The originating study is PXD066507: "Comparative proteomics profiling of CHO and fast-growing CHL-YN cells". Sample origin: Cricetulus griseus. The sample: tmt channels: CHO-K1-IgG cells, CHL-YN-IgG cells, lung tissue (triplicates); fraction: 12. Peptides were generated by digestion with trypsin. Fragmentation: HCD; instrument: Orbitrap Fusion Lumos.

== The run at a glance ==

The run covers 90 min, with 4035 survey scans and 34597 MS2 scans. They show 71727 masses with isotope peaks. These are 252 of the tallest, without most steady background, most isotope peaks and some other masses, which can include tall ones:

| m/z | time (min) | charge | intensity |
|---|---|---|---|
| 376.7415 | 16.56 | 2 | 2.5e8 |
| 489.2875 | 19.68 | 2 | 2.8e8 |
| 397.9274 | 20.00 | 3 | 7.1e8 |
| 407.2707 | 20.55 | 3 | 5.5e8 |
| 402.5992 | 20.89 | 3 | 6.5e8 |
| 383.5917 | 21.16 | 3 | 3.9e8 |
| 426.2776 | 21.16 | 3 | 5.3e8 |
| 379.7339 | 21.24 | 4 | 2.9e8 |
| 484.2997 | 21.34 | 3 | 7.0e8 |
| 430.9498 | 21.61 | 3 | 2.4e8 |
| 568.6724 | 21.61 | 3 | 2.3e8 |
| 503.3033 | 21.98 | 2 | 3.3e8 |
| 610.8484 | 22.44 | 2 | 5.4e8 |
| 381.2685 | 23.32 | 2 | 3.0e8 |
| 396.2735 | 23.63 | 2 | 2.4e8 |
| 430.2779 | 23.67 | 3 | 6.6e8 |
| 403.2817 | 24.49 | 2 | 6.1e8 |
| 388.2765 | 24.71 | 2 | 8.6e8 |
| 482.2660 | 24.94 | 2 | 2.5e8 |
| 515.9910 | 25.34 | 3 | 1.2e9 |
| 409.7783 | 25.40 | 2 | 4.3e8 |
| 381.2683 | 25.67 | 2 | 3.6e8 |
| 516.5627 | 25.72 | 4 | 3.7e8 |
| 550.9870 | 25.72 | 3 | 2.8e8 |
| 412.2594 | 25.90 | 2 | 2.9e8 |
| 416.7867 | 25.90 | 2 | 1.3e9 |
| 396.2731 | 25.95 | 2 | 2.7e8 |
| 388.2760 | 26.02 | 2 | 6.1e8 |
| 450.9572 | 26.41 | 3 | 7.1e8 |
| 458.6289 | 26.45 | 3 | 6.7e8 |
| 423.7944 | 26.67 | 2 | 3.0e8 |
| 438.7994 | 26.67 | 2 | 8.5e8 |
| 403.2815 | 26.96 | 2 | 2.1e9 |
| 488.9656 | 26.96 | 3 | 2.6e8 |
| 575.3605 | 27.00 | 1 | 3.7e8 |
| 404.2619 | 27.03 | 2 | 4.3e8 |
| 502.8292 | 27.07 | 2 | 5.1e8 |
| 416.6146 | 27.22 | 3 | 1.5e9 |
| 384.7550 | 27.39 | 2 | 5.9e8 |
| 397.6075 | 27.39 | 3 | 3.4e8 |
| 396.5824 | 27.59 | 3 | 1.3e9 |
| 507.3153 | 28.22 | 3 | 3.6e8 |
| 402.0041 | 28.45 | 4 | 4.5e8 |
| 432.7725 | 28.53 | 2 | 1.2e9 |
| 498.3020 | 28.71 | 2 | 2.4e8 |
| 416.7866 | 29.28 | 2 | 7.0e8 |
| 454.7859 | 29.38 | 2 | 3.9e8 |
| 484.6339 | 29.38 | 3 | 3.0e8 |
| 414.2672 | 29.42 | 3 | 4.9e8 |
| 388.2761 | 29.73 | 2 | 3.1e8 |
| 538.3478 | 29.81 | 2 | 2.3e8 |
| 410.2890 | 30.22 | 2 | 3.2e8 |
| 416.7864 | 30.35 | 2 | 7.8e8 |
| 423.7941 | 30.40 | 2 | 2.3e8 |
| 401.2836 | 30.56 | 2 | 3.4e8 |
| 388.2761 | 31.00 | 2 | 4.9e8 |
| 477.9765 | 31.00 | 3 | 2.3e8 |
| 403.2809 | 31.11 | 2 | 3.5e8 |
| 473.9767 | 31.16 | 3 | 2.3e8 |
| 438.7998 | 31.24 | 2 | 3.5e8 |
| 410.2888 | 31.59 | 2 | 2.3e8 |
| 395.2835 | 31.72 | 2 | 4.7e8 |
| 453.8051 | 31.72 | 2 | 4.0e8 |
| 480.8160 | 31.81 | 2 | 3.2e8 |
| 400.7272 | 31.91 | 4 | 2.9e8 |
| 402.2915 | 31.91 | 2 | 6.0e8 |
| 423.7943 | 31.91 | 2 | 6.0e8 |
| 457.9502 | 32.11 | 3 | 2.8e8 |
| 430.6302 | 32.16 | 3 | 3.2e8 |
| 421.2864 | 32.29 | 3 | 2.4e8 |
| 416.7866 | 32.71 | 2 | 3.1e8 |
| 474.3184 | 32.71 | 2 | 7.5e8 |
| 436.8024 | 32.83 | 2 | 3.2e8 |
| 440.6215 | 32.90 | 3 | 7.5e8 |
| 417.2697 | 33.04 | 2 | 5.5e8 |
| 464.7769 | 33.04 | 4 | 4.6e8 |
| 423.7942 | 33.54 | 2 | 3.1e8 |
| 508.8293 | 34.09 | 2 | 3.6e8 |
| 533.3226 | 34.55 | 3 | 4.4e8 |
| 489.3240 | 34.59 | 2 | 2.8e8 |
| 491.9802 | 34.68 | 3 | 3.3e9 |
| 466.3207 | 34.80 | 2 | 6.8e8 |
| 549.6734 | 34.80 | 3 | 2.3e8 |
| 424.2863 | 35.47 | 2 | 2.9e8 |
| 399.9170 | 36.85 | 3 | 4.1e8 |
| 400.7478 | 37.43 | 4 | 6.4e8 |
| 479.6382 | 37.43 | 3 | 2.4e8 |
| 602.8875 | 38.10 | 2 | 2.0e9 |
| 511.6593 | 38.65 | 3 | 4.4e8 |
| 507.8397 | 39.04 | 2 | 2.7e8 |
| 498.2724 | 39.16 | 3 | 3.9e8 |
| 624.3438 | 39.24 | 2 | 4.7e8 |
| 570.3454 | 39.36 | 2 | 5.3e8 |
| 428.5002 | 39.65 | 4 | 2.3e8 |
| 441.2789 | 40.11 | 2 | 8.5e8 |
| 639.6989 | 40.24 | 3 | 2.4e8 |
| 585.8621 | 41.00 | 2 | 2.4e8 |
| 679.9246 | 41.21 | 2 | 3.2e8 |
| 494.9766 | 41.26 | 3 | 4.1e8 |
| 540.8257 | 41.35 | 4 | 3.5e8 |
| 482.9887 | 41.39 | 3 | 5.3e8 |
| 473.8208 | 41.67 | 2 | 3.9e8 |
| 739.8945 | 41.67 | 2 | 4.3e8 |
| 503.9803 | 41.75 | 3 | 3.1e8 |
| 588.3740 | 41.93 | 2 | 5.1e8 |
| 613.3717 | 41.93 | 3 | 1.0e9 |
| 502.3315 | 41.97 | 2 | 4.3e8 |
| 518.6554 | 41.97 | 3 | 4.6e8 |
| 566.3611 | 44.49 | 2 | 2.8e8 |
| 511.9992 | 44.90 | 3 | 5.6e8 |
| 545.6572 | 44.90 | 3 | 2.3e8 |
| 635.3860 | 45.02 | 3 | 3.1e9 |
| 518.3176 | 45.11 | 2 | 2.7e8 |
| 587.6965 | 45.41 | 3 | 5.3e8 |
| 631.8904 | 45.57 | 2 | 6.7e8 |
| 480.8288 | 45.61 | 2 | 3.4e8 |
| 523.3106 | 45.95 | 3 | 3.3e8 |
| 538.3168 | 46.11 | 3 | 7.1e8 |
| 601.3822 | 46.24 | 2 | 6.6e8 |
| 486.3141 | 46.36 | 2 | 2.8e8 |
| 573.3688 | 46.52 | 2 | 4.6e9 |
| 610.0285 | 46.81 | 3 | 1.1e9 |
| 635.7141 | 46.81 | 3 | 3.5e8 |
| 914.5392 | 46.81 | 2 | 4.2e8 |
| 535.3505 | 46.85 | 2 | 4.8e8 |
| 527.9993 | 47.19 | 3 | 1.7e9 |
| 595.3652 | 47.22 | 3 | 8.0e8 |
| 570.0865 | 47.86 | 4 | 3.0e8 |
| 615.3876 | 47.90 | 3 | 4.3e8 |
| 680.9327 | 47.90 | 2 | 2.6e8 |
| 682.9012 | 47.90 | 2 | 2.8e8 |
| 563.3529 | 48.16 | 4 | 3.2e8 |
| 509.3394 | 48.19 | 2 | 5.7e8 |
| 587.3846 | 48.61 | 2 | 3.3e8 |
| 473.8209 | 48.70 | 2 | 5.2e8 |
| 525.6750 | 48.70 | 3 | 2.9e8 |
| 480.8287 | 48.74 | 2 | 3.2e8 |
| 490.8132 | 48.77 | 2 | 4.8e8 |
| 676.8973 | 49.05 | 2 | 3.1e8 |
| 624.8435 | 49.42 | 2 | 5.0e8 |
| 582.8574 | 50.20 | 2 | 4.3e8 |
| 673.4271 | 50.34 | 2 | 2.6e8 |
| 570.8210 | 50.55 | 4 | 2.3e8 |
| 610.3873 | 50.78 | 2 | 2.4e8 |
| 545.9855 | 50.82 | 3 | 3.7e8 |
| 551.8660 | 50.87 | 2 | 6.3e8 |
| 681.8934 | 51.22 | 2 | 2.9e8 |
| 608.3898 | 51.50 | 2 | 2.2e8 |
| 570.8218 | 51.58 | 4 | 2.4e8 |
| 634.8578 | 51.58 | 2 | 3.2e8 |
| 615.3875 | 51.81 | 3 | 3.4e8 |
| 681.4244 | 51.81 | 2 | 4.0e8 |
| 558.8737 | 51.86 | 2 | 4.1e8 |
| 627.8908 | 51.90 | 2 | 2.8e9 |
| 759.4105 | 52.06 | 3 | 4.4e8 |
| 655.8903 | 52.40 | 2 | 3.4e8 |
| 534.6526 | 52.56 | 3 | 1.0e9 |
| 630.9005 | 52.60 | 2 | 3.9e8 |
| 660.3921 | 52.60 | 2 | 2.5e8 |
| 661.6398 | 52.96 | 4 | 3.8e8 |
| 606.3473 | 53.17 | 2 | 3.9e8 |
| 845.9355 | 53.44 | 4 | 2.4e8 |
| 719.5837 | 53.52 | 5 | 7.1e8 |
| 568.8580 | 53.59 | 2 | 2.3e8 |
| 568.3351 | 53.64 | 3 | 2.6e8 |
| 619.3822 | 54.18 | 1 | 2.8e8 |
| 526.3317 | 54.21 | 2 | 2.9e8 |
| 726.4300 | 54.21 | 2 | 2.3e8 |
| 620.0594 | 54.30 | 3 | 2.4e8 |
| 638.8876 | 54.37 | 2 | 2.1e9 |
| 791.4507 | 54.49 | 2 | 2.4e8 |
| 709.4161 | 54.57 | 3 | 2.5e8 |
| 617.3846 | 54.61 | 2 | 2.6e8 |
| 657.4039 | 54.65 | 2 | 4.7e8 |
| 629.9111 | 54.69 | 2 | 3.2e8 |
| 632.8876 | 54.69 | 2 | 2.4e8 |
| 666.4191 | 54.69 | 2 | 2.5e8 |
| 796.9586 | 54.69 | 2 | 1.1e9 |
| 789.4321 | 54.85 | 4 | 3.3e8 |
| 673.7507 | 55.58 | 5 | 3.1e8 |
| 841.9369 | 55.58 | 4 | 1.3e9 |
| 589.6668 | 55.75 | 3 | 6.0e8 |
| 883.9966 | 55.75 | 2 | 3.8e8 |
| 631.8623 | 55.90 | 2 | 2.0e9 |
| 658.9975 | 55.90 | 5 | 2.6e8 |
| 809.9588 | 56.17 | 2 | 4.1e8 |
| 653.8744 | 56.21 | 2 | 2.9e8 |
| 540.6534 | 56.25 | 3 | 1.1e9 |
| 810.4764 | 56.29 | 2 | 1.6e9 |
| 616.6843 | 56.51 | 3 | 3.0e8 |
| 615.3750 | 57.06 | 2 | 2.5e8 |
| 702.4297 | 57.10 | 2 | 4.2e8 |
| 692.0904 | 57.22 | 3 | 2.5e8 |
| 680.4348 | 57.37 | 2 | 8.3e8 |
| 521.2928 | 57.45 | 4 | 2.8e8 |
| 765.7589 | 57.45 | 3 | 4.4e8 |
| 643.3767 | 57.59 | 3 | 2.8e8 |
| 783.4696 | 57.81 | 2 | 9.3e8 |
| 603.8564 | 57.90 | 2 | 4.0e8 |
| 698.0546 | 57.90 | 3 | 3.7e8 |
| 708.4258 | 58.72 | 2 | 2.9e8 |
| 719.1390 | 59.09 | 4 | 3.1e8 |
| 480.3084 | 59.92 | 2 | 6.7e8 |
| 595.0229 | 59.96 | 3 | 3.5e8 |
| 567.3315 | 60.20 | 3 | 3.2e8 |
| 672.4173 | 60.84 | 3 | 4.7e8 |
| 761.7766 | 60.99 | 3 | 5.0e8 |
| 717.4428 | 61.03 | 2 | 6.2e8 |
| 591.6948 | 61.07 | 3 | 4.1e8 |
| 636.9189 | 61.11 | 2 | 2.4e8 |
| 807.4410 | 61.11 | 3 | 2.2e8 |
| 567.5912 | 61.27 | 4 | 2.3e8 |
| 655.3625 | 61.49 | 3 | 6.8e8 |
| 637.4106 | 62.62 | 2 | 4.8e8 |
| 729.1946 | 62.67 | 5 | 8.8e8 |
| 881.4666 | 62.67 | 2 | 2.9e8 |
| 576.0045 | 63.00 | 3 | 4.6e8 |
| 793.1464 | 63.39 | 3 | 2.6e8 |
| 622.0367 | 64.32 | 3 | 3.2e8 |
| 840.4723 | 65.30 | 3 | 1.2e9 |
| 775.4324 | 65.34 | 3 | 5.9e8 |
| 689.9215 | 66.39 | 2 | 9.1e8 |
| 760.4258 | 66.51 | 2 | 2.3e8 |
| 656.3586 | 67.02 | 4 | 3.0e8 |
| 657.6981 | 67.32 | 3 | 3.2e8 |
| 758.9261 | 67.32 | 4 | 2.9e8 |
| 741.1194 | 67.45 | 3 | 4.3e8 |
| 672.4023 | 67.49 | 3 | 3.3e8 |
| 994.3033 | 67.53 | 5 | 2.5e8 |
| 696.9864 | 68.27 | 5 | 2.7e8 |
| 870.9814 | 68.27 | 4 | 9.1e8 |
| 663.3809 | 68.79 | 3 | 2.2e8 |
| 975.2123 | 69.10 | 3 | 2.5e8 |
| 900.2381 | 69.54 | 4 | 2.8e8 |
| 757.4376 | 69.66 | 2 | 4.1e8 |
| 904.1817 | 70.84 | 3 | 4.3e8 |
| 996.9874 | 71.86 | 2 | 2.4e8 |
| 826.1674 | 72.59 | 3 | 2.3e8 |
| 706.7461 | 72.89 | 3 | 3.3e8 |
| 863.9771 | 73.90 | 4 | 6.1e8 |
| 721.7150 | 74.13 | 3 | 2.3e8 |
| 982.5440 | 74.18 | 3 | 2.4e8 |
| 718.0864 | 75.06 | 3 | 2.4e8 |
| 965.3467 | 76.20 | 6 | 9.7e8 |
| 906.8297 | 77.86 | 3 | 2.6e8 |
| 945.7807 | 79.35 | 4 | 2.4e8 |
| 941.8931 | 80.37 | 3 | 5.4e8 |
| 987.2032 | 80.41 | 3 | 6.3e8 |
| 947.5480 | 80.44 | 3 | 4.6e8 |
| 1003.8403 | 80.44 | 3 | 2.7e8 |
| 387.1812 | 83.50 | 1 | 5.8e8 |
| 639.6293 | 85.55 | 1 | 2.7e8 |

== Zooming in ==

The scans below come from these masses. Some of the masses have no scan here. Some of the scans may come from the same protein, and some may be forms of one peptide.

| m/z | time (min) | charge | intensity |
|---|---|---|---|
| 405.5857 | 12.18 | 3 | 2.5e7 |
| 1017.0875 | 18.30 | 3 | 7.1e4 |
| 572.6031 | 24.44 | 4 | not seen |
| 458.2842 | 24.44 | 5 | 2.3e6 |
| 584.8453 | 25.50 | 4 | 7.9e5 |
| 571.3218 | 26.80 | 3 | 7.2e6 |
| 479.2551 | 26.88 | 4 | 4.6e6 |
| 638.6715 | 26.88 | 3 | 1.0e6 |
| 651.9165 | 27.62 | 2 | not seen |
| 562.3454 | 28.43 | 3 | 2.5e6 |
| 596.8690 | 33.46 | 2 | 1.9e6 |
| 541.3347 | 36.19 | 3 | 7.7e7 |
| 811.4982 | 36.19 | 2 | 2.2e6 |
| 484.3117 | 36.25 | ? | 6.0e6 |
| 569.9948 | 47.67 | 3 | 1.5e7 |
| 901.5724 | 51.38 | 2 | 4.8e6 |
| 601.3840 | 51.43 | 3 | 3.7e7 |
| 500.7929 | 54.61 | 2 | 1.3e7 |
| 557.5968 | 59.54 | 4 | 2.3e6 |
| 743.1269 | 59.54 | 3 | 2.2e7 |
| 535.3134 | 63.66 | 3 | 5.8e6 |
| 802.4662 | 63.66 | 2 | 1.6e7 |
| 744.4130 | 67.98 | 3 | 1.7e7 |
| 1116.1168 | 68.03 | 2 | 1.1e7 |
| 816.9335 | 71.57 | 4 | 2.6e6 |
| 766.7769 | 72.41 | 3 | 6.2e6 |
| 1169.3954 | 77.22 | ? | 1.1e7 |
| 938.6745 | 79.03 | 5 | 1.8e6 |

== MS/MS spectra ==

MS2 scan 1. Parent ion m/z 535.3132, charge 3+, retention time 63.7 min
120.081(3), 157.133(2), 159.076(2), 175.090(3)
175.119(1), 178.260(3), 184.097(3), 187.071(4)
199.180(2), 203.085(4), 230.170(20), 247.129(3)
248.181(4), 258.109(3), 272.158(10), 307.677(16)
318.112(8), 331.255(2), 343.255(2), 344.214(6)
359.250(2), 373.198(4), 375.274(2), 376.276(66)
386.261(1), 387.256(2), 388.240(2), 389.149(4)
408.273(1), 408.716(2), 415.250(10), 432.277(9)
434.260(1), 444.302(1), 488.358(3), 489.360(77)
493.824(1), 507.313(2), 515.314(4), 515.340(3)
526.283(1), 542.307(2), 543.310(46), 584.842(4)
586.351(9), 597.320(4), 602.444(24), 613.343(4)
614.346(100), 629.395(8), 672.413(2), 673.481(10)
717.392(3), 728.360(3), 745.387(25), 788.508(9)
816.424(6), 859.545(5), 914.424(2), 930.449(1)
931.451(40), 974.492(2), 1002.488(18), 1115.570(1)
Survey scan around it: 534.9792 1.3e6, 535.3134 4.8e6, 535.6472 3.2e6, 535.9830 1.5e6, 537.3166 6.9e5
Marked peaks:
mz,ion
159.076,int AD-CO
175.090,int AM-CO
187.071,int AD
203.085,int AM
230.170,whole tag
258.109,int ADA
318.112,int MAD
344.214,b1+
359.250,y1-NH3+
376.276,y1+
387.256,a2+
389.149,int AMAD
415.250,b2+
489.360,y2+
515.314,a3+
526.283,b3-NH3+
543.310,b3+
586.351,a4+
597.320,b4-NH3+
602.444,y3+
614.346,b4+
673.481,y4+
717.392,a5+
728.360,b5-NH3+
745.387,b5+
788.508,y5+
816.424,b6+
859.545,y6+
914.424,b7-NH3+
931.451,b7+
974.492,a8+
1002.488,b8+
1115.570,b9+
What it could be:
1. (+229.16)-NAQAMADALLK(+229.16) (99%)

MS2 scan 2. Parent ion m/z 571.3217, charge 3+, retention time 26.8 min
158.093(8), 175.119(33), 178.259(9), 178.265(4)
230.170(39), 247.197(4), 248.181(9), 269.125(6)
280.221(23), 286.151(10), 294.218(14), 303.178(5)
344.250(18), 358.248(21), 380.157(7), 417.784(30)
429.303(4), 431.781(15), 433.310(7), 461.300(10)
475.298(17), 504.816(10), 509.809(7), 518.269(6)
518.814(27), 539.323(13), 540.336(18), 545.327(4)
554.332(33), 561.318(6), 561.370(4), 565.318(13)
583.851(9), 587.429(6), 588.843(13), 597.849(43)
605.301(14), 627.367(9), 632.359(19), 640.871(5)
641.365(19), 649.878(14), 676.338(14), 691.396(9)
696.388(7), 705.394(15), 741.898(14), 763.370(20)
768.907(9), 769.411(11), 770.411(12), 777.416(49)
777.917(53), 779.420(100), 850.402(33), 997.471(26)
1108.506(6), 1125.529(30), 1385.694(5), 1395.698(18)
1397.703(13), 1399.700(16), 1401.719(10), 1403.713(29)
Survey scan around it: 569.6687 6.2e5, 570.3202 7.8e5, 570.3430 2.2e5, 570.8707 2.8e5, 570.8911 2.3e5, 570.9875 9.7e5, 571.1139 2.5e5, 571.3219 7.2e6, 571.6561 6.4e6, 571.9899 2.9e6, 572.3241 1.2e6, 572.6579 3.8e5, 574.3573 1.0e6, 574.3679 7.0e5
Marked peaks:
mz,ion
158.093,y1-NH3+
175.119,y1+
230.170,whole tag
286.151,y2-NH3+
294.218,b1++
303.178,y2+
358.248,b2++
431.781,b3++
475.298,b4++
509.809,b5-H2O++
518.269,y4+
518.814,b5++
545.327,b6-H2O++
554.332,b6++
565.318,parent-H2O+++
587.429,b1+
588.843,b7-H2O++
597.849,b7++
605.301,y5+
632.359,b8-H2O++
641.365,b8++
676.338,y6+
696.388,b9-H2O++
705.394,b9++
763.370,y7+
850.402,y8+
997.471,y9+
1108.506,y10-NH3+
1125.529,y10+
What it could be:
1. (+229.16)-K(+229.16)QFSSASSQQR (99%)

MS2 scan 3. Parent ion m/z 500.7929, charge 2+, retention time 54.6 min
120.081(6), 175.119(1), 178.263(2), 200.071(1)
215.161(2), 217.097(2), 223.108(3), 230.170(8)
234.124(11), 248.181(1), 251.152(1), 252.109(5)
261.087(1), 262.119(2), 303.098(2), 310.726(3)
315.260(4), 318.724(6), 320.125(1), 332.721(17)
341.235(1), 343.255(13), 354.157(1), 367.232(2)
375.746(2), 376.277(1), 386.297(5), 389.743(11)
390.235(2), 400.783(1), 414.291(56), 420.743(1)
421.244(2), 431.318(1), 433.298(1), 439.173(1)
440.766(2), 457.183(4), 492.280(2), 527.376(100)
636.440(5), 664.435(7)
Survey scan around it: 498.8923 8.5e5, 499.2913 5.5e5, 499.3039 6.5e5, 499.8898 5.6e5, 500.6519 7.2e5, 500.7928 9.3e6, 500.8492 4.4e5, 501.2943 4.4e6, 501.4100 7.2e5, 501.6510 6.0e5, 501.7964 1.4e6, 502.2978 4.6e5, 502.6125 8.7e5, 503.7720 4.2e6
Marked peaks:
mz,ion
120.081,imm. F
223.108,y2+
230.170,whole tag
234.124,int NF-CO
251.152,int LH
252.109,int HN
262.119,int NF
315.260,a1+
320.125,y3-NH3+
332.721,b4++
343.255,b1+
386.297,a2+
389.743,b5++
414.291,b2+
457.183,y4-NH3+
492.280,parent-NH3++
527.376,b3+
636.440,a4+
664.435,b4+
What it could be:
1. (+229.16)-LALHNFG (95%)

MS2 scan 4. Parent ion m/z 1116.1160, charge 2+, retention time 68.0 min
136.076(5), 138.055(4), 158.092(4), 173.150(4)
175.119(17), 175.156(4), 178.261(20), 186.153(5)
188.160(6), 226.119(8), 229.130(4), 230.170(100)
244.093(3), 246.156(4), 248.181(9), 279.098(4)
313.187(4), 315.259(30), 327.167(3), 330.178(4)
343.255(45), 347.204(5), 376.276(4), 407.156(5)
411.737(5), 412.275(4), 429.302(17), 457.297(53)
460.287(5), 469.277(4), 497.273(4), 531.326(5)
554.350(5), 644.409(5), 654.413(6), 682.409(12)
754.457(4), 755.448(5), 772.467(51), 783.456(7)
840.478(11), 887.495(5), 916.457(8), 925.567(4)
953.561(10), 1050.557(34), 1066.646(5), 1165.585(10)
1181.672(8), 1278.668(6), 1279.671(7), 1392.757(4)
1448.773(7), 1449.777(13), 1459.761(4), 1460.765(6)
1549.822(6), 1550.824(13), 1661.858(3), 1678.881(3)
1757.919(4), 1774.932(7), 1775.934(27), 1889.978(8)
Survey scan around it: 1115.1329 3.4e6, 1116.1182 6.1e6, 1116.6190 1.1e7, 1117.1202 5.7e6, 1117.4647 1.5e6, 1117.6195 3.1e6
Marked peaks:
mz,ion
136.076,imm. Y
158.092,y1-NH3+
175.119,y1+
226.119,int PQ
229.130,y2-NH3+
230.170,whole tag
244.093,int DQ
246.156,y2+
279.098,int DY
313.187,int QLA
315.259,a1+
327.167,int PQT
330.178,y3-NH3+
343.255,b1+
347.204,y3+
407.156,int YDQ
429.302,a2+
457.297,b2+
460.287,y4+
497.273,int PQTGL
531.326,y5+
554.350,b3+
644.409,y6+
654.413,a4+
682.409,b4+
754.457,y7-H2O+
755.448,y7-NH3+
772.467,y7+
783.456,b5+
840.478,b6+
887.495,y8+
925.567,a7+
953.561,b7+
1050.557,y9+
1066.646,b8+
1165.585,y10+
1181.672,b9+
1278.668,y11+
1279.671,y11+ isotope
1448.773,y13+
1459.761,b11+
1460.765,b11+ isotope
1549.822,y14+
1757.919,y16-NH3+
1774.932,y16+
What it could be:
1. (+229.16)-LNPQTGLIDYDQLALTAR (99%)

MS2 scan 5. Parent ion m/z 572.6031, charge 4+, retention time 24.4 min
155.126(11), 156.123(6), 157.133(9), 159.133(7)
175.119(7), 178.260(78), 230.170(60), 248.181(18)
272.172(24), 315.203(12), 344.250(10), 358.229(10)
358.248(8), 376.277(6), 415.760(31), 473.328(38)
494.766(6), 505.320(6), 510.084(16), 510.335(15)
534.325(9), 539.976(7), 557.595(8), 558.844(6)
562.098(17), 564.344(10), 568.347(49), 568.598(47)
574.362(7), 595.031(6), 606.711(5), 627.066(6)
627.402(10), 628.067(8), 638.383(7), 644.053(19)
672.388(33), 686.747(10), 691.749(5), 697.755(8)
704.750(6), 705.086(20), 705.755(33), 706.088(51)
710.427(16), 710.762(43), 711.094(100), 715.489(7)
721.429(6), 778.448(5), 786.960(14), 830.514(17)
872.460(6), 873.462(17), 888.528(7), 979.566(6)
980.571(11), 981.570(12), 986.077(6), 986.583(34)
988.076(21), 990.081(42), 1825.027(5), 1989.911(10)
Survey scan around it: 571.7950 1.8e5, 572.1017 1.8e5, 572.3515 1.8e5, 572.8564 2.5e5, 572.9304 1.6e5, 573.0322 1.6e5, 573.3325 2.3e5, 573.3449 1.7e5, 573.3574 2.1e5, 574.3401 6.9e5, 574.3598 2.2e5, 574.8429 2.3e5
Marked peaks:
mz,ion
230.170,whole tag
358.229,b1+
358.248,b2++
376.277,y1+
505.320,y2+
568.347,parent-NH3++++
568.598,parent-NH3++++ isotope
574.362,y5++
595.031,b9+++
644.053,y10+++
715.489,b2+
778.448,y9-NH3++
786.960,y9++
What it could be:
1. (+229.16)-QK(+229.16)PQAERK(+229.16)EEK(+229.16) (90%)

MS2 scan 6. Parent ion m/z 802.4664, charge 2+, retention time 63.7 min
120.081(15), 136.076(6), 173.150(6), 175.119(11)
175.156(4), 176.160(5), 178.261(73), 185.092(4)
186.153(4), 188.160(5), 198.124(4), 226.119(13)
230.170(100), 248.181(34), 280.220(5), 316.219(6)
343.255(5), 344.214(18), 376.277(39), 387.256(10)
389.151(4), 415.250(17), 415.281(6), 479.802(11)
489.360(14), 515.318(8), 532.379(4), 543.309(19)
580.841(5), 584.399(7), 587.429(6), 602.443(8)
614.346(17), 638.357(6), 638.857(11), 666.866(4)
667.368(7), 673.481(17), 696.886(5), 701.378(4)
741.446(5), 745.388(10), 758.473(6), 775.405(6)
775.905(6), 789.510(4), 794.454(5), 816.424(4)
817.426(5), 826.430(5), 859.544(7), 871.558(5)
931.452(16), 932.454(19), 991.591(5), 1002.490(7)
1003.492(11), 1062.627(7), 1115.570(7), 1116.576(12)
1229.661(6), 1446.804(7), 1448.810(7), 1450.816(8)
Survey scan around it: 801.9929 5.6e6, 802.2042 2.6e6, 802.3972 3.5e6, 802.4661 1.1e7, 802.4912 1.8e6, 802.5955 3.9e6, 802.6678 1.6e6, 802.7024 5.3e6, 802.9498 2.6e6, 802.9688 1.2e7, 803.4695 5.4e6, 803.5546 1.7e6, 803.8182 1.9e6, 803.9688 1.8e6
The same neutral mass as scan 1, at another charge and at about the same time. The peaks in common include scan 1's b7+, b8+, b9+, y1+, y2+, y3+, y4+ and y6+.
Marked peaks:
mz,ion
230.170,whole tag
316.219,a1+
344.214,b1+
376.277,y1+
387.256,a2+
389.151,int AMAD
415.250,b2+
489.360,y2+
515.318,a3+
543.309,b3+
602.443,y3+
614.346,b4+
673.481,y4+
745.388,b5+
816.424,b6+
859.544,y6+
931.452,b7+
1002.490,b8+
1115.570,b9+
What it could be:
1. (+229.16)-NAQAMADALLK(+229.16) (99%)

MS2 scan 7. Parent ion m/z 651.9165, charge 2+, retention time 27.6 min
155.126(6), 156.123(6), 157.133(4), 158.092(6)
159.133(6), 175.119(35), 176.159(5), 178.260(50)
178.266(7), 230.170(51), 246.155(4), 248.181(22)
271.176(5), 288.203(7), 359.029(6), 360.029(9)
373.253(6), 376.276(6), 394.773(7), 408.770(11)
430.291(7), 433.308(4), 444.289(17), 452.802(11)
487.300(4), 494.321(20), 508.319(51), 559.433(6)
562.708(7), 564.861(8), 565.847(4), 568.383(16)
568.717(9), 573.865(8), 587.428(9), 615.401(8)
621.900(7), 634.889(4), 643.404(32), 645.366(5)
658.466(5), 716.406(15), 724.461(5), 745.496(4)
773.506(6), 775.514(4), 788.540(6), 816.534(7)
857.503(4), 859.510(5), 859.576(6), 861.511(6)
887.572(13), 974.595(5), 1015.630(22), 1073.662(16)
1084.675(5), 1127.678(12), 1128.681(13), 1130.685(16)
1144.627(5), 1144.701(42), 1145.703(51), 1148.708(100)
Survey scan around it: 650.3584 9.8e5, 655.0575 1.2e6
Marked peaks:
mz,ion
158.092,y1-NH3+
175.119,y1+
230.170,whole tag
271.176,y2-NH3+
288.203,y2+
408.770,b4++
444.289,b5++
487.300,y4+
508.319,b6++
559.433,a1+
564.861,b7++
587.428,b1+
643.404,parent-NH3++
645.366,y6+
658.466,b2+
716.406,y7+
745.496,b3+
788.540,a4+
816.534,b4+
859.576,a5+
887.572,b5+
1015.630,b6+
What it could be:
1. (+229.16)-K(+229.16)ASAAQLR (99%)

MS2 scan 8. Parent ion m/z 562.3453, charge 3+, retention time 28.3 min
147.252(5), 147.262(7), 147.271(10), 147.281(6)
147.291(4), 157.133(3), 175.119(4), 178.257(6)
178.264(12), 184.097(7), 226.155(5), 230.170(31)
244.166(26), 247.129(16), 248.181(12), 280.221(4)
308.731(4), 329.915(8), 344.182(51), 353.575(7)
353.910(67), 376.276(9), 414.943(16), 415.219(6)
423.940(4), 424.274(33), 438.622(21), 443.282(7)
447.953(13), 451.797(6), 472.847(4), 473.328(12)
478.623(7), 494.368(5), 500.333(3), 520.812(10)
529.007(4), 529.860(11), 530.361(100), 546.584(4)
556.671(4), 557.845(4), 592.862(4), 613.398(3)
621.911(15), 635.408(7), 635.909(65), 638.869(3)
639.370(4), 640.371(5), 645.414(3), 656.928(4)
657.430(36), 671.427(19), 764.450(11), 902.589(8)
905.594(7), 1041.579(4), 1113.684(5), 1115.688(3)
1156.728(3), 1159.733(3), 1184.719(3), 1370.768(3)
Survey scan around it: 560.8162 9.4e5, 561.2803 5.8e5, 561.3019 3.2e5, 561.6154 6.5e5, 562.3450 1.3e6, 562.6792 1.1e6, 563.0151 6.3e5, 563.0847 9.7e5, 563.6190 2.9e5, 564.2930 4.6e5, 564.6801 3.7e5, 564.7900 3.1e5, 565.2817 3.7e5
Marked peaks:
mz,ion
230.170,whole tag
376.276,y1+
473.328,y2+
520.812,b6++
556.671,parent-NH3+++
645.414,y4+
1041.579,y8+
What it could be:
1. (+229.16)-GK(+229.16)PPSDTAPK(+229.16) (90%)

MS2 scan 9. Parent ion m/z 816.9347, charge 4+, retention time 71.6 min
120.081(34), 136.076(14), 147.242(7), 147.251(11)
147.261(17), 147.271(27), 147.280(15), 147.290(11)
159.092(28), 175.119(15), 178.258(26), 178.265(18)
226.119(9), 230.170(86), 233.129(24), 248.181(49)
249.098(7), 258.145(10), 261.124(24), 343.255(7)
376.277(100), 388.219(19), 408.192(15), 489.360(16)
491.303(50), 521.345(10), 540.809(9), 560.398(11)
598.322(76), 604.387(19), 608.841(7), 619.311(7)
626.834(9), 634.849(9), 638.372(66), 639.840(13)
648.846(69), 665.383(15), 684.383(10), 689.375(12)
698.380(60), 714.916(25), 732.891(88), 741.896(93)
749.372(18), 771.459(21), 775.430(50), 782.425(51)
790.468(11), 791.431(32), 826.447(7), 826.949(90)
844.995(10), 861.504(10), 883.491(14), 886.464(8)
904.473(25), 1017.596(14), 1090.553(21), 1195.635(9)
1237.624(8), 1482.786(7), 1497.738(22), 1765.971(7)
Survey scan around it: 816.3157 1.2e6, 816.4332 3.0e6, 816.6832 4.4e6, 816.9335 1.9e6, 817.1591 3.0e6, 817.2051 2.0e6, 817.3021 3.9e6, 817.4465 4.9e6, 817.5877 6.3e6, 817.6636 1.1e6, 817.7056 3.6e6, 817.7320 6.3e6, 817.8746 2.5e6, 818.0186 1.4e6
Marked peaks:
mz,ion
120.081,imm. F
136.076,imm. Y
159.092,imm. W
230.170,whole tag
233.129,int PY-CO
258.145,int SVA
261.124,int PY
376.277,y1+
388.219,y4++
408.192,int PYF
491.303,y2+
540.809,b5++
598.322,b6++
619.311,y7++
638.372,y3+
639.840,b7-H2O++
648.846,b7++
689.375,b8-H2O++
698.380,b8++
732.891,b9-H2O++
741.896,b9++
749.372,y9++
775.430,y4+
782.425,b10-H2O++
791.431,b10++
826.949,b11++
883.491,b12++
886.464,y5-H2O+
904.473,y5+
1090.553,y6+
1195.635,b6+
1237.624,y7+
1482.786,b9+
1497.738,y9+
1765.971,b12+
What it could be:
1. (+229.16)-K(+229.16)YSNEDTVSVALPYFWEHFDK(+229.16) selected as M+2 (99%)

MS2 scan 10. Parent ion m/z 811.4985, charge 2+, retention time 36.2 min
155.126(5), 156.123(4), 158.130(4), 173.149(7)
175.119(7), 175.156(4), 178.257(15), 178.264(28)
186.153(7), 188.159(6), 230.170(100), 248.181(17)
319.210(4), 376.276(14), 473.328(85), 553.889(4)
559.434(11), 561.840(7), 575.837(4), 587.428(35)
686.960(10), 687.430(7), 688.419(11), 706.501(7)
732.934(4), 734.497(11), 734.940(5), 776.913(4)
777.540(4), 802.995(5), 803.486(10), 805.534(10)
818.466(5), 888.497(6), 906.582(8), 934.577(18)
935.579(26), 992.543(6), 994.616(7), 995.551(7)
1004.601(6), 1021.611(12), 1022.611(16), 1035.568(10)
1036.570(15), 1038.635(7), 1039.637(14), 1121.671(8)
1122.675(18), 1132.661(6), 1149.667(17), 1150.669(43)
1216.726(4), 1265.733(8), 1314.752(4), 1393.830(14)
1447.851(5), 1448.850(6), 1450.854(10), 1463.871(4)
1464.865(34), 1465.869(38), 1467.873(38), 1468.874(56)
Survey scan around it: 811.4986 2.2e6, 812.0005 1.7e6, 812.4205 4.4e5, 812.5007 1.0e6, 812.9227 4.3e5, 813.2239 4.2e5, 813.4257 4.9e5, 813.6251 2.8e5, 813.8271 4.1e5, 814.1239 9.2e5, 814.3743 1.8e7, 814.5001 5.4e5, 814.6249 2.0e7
Marked peaks:
mz,ion
230.170,whole tag
376.276,y1+
473.328,y2+
559.434,a1+
587.428,b1+
688.419,y4+
706.501,a2+
734.497,b2+
777.540,a3+
805.534,b3+
888.497,y6+
906.582,a4+
934.577,b4+
1021.611,b5+
1035.568,y7+
1121.671,a6+
1149.667,b6+
What it could be:
1. (+229.16)-K(+229.16)FAESQPK(+229.16) (99%)

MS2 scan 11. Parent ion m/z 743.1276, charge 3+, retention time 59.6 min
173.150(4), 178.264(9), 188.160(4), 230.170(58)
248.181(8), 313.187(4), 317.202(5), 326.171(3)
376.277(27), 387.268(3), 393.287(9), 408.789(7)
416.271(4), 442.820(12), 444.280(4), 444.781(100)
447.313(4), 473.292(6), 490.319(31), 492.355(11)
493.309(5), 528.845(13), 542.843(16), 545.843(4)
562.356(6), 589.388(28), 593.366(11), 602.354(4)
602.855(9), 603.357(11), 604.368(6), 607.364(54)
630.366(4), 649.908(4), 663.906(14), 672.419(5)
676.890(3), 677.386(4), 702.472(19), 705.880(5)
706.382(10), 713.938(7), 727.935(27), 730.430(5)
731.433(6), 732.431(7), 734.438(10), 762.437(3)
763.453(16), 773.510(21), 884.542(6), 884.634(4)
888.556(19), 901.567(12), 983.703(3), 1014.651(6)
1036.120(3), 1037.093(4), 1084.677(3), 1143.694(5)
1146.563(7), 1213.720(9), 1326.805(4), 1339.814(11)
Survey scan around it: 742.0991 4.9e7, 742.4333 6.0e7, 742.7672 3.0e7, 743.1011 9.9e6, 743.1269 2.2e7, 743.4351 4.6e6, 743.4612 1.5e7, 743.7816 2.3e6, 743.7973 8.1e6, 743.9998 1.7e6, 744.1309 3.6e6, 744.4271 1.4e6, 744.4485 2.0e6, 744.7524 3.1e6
Marked peaks:
mz,ion
230.170,whole tag
313.187,int IQA
317.202,b1+
326.171,int PVE
376.277,y1+
387.268,b3++
416.271,b2+
444.781,b4++
473.292,y2-NH3+
490.319,y2+
493.309,b5++
542.843,b6++
589.388,y3+
607.364,b7++
663.906,b8++
702.472,y4+
727.935,b9++
763.453,b10++
773.510,y5+
884.542,y6-NH3+
888.556,b4+
901.567,y6+
1014.651,y7+
1084.677,b6+
1143.694,y8+
1213.720,b7+
1326.805,b8+
1339.814,y10+
What it could be:
1. (+229.16)-SVK(+229.16)DPVEIQALVNK(+229.16) (99%)

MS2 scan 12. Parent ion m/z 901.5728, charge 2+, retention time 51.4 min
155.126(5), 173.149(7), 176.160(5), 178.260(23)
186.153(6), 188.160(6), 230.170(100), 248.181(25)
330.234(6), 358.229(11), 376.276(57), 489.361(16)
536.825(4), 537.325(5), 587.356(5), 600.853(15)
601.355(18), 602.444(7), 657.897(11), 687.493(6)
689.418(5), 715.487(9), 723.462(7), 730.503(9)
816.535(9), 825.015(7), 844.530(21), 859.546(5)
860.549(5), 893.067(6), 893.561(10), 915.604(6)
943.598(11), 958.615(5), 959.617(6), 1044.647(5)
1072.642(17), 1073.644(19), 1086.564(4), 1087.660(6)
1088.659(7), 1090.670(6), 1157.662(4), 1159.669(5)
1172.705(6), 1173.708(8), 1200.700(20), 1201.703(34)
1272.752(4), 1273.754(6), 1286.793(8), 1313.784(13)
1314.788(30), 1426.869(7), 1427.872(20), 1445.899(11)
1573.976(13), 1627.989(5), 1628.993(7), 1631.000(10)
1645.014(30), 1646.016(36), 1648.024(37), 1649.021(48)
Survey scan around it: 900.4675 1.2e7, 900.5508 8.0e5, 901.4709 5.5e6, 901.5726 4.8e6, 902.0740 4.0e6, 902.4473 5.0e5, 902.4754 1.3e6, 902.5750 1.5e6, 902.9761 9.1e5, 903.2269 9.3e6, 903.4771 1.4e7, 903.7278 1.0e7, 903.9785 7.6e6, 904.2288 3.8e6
Marked peaks:
mz,ion
230.170,whole tag
330.234,a1+
358.229,b1+
376.276,y1+
489.361,y2+
536.825,b5++
537.325,b5++ isotope
600.853,b6++
601.355,b6++ isotope
602.444,y3+
687.493,a2+
715.487,b2+
730.503,y4+
816.535,a3+
844.530,b3+
859.546,y5+
860.549,y5+ isotope
893.067,parent-NH3++
915.604,a4+
943.598,b4+
958.615,y6+
959.617,y6+ isotope
1044.647,a5+
1072.642,b5+
1073.644,b5+ isotope
1087.660,y7+
1088.659,y7+ isotope
1172.705,a6+
1200.700,b6+
1313.784,b7+
1426.869,b8+
What it could be:
1. (+229.16)-QK(+229.16)EVEQLIK(+229.16) (99%)

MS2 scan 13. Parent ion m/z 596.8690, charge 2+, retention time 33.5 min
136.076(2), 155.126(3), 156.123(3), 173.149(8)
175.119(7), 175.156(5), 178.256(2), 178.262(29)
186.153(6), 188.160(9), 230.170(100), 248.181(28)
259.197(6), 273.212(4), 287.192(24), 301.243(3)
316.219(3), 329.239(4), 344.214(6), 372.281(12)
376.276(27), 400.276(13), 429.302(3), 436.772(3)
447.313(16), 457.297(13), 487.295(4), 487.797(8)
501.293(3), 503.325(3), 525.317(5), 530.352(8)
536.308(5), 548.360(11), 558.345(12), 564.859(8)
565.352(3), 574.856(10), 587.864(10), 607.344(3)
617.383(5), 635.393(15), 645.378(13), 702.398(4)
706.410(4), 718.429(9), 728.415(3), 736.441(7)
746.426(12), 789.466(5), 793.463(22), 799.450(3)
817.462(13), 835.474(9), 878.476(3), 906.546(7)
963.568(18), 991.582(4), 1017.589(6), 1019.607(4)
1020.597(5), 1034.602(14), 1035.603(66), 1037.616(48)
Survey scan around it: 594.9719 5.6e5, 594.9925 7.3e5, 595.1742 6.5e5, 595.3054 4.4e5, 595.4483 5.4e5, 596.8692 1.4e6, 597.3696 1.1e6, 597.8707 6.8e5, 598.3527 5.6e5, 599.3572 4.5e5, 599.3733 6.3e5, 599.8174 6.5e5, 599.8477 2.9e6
Marked peaks:
mz,ion
230.170,whole tag
259.197,a1+
287.192,b1+
372.281,a2+
376.276,y1+
400.276,b2+
429.302,a3+
447.313,y2+
457.297,b3+
530.352,y3-H2O+
548.360,y3+
558.345,b4+
587.864,parent-H2O++
617.383,y4-H2O+
635.393,y4+
645.378,b5+
718.429,y5-H2O+
728.415,b6-H2O+
736.441,y5+
746.426,b6+
789.466,a7+
793.463,y6+
799.450,b7-H2O+
817.462,b7+
906.546,y7+
What it could be:
1. (+229.16)-GLGTSTAK(+229.16) (99%)

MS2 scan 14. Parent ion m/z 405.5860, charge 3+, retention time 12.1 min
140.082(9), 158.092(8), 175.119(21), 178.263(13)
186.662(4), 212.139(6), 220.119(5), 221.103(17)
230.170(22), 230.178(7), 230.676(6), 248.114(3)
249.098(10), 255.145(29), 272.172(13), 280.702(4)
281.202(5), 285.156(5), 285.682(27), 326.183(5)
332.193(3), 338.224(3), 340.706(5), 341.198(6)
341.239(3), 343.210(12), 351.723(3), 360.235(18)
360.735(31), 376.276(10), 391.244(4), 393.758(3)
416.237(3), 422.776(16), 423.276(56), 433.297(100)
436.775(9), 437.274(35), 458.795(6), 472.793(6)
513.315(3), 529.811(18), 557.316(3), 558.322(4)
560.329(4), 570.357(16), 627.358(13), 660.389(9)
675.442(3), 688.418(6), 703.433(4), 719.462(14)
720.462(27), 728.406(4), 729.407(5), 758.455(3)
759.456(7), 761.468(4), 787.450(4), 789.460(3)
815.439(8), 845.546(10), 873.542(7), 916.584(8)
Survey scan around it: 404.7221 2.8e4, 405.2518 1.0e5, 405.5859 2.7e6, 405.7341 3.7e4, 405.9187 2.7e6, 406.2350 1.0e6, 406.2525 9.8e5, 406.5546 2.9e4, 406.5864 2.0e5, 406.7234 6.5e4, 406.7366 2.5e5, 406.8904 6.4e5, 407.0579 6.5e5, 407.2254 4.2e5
Marked peaks: no ion series assigned
What it could be: no confident match

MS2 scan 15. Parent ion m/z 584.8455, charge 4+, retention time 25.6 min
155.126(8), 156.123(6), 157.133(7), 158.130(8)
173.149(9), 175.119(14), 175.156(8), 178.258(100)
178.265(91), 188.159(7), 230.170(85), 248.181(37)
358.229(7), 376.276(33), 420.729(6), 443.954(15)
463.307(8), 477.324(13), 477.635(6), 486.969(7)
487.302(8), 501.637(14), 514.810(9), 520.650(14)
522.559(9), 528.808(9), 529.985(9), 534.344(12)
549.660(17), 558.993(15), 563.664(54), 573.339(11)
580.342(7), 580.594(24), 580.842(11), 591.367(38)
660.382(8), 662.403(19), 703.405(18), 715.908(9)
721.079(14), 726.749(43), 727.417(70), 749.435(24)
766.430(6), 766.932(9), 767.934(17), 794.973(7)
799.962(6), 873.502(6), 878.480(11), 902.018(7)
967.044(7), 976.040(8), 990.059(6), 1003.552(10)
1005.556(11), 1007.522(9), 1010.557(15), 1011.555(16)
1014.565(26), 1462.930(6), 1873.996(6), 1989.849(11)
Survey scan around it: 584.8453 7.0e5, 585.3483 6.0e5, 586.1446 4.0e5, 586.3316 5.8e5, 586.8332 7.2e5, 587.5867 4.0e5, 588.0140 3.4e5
Marked peaks:
mz,ion
230.170,whole tag
358.229,b1+
376.276,y1+
443.954,b5+++
477.324,y2+
486.969,b6+++
487.302,b6+++ isotope
529.985,b7+++
534.344,y3+
558.993,b8+++
580.342,parent-H2O++++
580.594,parent-NH3++++
580.842,parent-NH3++++ isotope
591.367,y4+
660.382,y12+++
662.403,y5+
749.435,y6+
873.502,b9++
878.480,y7+
902.018,b10++
1007.522,y8+
What it could be:
1. (+229.16)-QQK(+229.16)K(+229.16)EEESAGGTK(+229.16) (99%)

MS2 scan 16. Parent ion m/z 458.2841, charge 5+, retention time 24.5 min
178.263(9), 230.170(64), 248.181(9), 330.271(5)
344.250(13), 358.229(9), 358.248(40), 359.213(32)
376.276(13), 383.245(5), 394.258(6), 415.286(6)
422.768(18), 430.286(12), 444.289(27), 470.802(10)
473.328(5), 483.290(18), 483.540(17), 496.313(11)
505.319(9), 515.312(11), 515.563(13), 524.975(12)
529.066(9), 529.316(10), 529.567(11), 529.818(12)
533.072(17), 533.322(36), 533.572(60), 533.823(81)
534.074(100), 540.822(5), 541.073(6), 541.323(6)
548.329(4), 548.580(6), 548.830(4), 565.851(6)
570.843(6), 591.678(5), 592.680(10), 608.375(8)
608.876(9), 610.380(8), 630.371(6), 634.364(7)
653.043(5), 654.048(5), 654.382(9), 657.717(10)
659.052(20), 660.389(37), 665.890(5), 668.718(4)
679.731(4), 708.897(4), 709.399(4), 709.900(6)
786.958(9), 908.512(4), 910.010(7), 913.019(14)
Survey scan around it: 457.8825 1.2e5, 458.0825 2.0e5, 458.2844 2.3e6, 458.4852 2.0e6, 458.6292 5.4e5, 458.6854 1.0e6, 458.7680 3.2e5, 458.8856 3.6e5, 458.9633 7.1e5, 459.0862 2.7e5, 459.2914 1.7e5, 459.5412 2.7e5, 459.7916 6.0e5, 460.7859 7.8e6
The same neutral mass as scan 5, in a different charge state and at about the same time. Shared peaks include that scan's b1+, b2++, y1+, y2+ and y9++.
Marked peaks:
mz,ion
230.170,whole tag
358.229,b1+
358.248,b2++
376.276,y1+
383.245,y5+++
470.802,b4++
496.313,y4++
505.319,y2+
524.975,y9+++
565.851,y5-NH3++
570.843,b6++
630.371,y6-NH3++
634.364,y3+
665.890,y7-NH3++
786.958,y9++
What it could be:
1. (+229.16)-QK(+229.16)PQAERK(+229.16)EEK(+229.16) (99%)

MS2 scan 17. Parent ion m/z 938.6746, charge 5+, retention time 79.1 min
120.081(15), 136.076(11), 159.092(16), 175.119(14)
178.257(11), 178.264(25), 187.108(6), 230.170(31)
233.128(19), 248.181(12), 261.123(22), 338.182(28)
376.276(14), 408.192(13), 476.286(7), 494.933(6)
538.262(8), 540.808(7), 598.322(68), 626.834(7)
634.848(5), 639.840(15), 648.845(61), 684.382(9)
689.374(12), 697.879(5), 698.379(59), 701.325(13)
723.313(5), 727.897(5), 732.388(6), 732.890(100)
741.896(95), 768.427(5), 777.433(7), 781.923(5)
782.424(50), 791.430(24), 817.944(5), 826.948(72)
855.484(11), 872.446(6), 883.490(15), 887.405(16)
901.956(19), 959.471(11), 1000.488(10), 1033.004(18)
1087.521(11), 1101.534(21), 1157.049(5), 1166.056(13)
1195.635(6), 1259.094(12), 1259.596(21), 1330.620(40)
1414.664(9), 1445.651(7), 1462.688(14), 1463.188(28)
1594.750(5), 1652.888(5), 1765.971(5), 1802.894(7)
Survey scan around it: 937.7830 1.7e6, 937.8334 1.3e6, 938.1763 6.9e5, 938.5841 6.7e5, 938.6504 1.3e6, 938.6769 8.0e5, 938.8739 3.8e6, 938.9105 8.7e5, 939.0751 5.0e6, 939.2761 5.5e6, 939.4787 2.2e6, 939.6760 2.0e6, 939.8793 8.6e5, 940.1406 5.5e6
Marked peaks:
mz,ion
120.081,imm. F
136.076,imm. Y
159.092,imm. W
175.119,y1+
187.108,int VS
230.170,whole tag
261.123,y4-NH3++
338.182,y2+
408.192,int PYF
476.286,b4++
538.262,y4+
540.808,b5++
598.322,b6++
639.840,b7-H2O++
648.845,b7++
689.374,b8-H2O++
698.379,b8++
701.325,y5+
723.313,int PYFWE
732.890,b9-H2O++
741.896,b9++
782.424,b10-H2O++
791.430,b10++
817.944,b11-H2O++
826.948,b11++
883.490,b12++
887.405,y6+
901.956,y12++
959.471,y13++
1000.488,y7+
1033.004,y14++
1087.521,y8+
1101.534,y15++
1157.049,y16-H2O++
1166.056,y16++
1195.635,b6+
1259.094,y17++
1259.596,y17++ isotope
1330.620,y10+
1445.651,y11+
1462.688,y20++
1463.188,y20++ isotope
1652.888,b11+
1765.971,b12+
1802.894,y12+
What it could be:
1. (+229.16)-K(+229.16)YSNEDTVSVALPYFWEHFDK(+229.16)DGWSLWYAEYR (99%)

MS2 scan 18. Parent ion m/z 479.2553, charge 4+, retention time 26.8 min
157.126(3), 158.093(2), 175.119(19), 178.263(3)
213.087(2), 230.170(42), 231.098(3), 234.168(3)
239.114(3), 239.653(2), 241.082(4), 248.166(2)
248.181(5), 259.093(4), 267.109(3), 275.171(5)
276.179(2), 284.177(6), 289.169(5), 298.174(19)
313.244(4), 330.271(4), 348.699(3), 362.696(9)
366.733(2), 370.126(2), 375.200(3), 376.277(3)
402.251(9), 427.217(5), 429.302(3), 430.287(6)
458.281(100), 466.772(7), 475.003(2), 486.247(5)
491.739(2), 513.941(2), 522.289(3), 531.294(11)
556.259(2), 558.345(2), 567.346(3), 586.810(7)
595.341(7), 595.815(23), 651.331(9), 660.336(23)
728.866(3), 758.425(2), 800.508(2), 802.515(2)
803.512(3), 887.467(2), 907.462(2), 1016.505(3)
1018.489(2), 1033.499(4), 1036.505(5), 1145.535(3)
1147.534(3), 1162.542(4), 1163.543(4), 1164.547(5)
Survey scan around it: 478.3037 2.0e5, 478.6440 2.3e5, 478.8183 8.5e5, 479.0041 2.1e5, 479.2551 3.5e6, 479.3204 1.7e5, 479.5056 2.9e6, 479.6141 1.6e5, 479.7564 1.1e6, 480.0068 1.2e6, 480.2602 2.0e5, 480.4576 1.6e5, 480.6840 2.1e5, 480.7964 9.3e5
Marked peaks:
mz,ion
158.093,y1-NH3+
175.119,y1+
230.170,whole tag
231.098,int EE-CO
239.114,int HE-CO
241.082,int EE-H2O
259.093,int EE
267.109,int HE
289.169,b2-H2O++
298.174,b2++
362.696,b3++
366.733,y4++
375.200,y3+
402.251,y5++
427.217,b4++
429.302,int AK(+229.16)
430.287,a1+
458.281,b1+
466.772,y6++
475.003,parent-NH3++++
486.247,y10+++
491.739,b5++
513.941,b8+++
522.289,y7-H2O++
531.294,y7++
556.259,b6++
558.345,int EAK(+229.16)
567.346,a2+
586.810,y8-H2O++
595.341,b2+
595.815,y8++
651.331,y9-H2O++
660.336,y9++
728.866,y10++
1164.547,b7-H2O+
What it could be:
1. (+229.16)-K(+100.02)HEEEEAK(+229.16)AER (90%)

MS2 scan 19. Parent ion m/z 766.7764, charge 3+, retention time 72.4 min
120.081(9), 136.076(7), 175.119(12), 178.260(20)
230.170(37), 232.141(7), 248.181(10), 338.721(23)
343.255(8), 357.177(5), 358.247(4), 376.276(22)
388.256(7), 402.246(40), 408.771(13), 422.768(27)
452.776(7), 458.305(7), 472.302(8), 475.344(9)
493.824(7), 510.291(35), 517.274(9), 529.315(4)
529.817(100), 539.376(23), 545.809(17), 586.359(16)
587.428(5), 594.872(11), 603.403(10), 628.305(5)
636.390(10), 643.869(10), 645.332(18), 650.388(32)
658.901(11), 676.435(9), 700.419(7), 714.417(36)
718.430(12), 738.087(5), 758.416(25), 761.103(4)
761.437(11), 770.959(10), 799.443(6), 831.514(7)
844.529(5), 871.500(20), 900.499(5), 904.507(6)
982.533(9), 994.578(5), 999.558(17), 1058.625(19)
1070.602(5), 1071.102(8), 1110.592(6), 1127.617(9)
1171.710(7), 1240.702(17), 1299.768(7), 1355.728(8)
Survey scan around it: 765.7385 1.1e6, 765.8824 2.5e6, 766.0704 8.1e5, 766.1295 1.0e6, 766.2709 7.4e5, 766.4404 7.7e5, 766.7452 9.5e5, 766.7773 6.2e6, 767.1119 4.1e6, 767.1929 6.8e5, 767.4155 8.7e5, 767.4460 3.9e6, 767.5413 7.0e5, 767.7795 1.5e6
Marked peaks:
mz,ion
175.119,y1+
230.170,whole tag
232.141,y2+
357.177,int QEV
358.247,b2++
402.246,y4+
422.768,b3++
472.302,b4++
517.274,y5+
529.817,b5++
586.359,b6++
587.428,b1+
628.305,y6-NH3+
645.332,y6+
650.388,b7++
714.417,b8++
758.416,y7+
761.103,parent-NH3+++
761.437,parent-NH3+++ isotope
770.959,b9++
844.529,b3+
871.500,y8+
982.533,y9-NH3+
999.558,y9+
1058.625,b5+
1110.592,y10-NH3+
1127.617,y10+
1171.710,b6+
1240.702,y11+
1299.768,b7+
1355.728,y12+
What it could be:
1. (+229.16)-K(+229.16)QEVDLQQLIQDAVGR (99%)

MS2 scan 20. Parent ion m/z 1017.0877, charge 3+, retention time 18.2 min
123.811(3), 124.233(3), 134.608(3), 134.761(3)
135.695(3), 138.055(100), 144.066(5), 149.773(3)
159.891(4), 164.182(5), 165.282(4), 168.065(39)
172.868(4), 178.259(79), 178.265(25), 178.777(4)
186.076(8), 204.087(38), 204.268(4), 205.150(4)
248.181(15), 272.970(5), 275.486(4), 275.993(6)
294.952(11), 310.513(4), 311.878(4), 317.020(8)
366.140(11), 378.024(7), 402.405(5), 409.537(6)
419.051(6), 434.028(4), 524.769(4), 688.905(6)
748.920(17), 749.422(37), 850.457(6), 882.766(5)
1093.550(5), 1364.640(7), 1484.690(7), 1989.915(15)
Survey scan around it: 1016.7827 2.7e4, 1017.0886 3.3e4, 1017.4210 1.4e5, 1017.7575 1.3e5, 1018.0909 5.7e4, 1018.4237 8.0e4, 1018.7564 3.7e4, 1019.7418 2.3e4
Marked peaks: no ion series assigned
What it could be: no reliable match

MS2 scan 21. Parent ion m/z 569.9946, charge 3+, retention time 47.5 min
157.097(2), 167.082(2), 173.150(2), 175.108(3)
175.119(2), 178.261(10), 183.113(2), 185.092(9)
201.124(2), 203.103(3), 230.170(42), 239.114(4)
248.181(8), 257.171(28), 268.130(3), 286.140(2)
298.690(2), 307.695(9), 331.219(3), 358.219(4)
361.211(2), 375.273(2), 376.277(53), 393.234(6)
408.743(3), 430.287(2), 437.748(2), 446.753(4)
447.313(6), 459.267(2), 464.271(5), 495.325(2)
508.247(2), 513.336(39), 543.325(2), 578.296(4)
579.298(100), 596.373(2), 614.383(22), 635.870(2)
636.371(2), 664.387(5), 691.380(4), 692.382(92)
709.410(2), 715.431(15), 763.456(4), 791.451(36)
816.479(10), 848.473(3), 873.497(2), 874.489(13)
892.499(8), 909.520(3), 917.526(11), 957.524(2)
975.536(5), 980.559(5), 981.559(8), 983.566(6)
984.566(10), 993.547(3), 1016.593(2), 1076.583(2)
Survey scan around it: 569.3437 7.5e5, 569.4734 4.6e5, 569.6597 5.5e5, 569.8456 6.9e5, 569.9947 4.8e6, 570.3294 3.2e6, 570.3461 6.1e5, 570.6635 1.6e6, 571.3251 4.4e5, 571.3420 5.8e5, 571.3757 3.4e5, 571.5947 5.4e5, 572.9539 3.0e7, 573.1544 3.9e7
Marked peaks:
mz,ion
175.108,int TT-CO
183.113,int VT-H2O
185.092,int TT-H2O
201.124,int VT
203.103,int TT
230.170,whole tag
239.114,int TH
257.171,y2++
298.690,y3-H2O++
307.695,y3++
358.219,y4++
376.277,y1+
393.234,b1+
408.743,y5++
459.267,y6++
464.271,b2+
495.325,y2-H2O+
513.336,y2+
579.298,b3+
596.373,y3-H2O+
614.383,y3+
664.387,a4+
692.382,b4+
715.431,y4+
763.456,a5+
791.451,b5+
816.479,y5+
874.489,b6-H2O+
892.499,b6+
917.526,y6+
975.536,b7-H2O+
993.547,b7+
1016.593,y7+
1076.583,b8-H2O+
What it could be:
1. (+229.16)-YADIVTTTTHK(+229.16) (99%)

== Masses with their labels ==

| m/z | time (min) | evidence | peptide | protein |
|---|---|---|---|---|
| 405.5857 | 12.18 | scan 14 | not assigned | - |
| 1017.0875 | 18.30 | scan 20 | not assigned | - |
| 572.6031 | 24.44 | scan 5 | (+229.16)-QK(+229.16)PQAERK(+229.16)EEK(+229.16) | Elongation factor 1-gamma (A0A061IC58) |
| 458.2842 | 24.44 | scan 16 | (+229.16)-QK(+229.16)PQAERK(+229.16)EEK(+229.16) | Elongation factor 1-gamma (A0A061IC58) |
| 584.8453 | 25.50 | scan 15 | (+229.16)-QQK(+229.16)K(+229.16)EEESAGGTK(+229.16) | Ube2m |
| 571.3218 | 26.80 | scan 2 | (+229.16)-K(+229.16)QFSSASSQQR | E3 ubiquitin-protein ligase HECTD3 (G3GYR1) |
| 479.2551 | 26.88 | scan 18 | (+229.16)-K(+100.02)HEEEEAK(+229.16)AER | Psma4 |
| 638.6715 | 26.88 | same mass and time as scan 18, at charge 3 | (+229.16)-K(+100.02)HEEEEAK(+229.16)AER | Psma4 |
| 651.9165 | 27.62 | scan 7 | (+229.16)-K(+229.16)ASAAQLR | Ube2m |
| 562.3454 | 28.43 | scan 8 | (+229.16)-GK(+229.16)PPSDTAPK(+229.16) | Top2b |
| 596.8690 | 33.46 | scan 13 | (+229.16)-GLGTSTAK(+229.16) | Top2b |
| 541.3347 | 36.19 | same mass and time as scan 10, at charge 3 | (+229.16)-K(+229.16)FAESQPK(+229.16) | Elongation factor 1-gamma (A0A061IC58) |
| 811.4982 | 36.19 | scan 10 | (+229.16)-K(+229.16)FAESQPK(+229.16) | Elongation factor 1-gamma (A0A061IC58) |
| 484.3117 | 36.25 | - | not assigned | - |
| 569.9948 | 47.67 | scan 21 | (+229.16)-YADIVTTTTHK(+229.16) | Shmt2 |
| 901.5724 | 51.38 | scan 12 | (+229.16)-QK(+229.16)EVEQLIK(+229.16) | Psma4 |
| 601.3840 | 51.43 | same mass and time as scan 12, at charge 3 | (+229.16)-QK(+229.16)EVEQLIK(+229.16) | Psma4 |
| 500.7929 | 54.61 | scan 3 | (+229.16)-LALHNFG | Nutf2 |
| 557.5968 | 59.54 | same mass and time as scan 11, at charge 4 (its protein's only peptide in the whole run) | (+229.16)-SVK(+229.16)DPVEIQALVNK(+229.16) | Lyrm4 (rests on one peptide) |
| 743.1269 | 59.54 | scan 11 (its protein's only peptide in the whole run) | (+229.16)-SVK(+229.16)DPVEIQALVNK(+229.16) | Lyrm4 (rests on one peptide) |
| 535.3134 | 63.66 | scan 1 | (+229.16)-NAQAMADALLK(+229.16) | Shmt2 |
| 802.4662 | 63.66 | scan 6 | (+229.16)-NAQAMADALLK(+229.16) | Shmt2 |
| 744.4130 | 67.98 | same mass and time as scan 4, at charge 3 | (+229.16)-LNPQTGLIDYDQLALTAR | Shmt2 |
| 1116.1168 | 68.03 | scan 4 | (+229.16)-LNPQTGLIDYDQLALTAR | Shmt2 |
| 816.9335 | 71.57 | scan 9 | (+229.16)-K(+229.16)YSNEDTVSVALPYFWEHFDK(+229.16) selected as M+2 | Elongation factor 1-gamma (A0A061IC58) |
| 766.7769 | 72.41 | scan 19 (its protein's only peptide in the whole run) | (+229.16)-K(+229.16)QEVDLQQLIQDAVGR | Gsdme (rests on one peptide) |
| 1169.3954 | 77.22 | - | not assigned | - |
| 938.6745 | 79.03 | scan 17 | (+229.16)-K(+229.16)YSNEDTVSVALPYFWEHFDK(+229.16)DGWSLWYAEYR | Elongation factor 1-gamma (A0A061IC58) |

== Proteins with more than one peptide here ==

- Scans 1, 4, 6 and 21: 3 peptides of Serine hydroxymethyltransferase (Shmt2, G3HW36). These scans cover residues 197-214, 270-280 and 357-367 of its 504 residues.
- Scans 5, 9, 10, 16 and 17: 4 peptides of Elongation factor 1-gamma (H671_3g9663, A0A061IC58). These scans cover residues 233-240, 255-265 and 309-340 of its 450 residues.
- Scans 7 and 15: 2 peptides of NEDD8-conjugating enzyme UBC12 (Ube2m, A0A8C2M8G9). These scans cover residues 9-21 and 26-33 of its 183 residues.
- Scans 8 and 13: 2 peptides of DNA topoisomerase 2 (Top2b, A0A098KXG8). These scans cover residues 624-631 and 1484-1493 of its 1612 residues.
- Scans 12 and 18: 2 peptides of Proteasome subunit alpha type (Psma4, G3H0C2). These scans cover residues 230-249 of its 261 residues.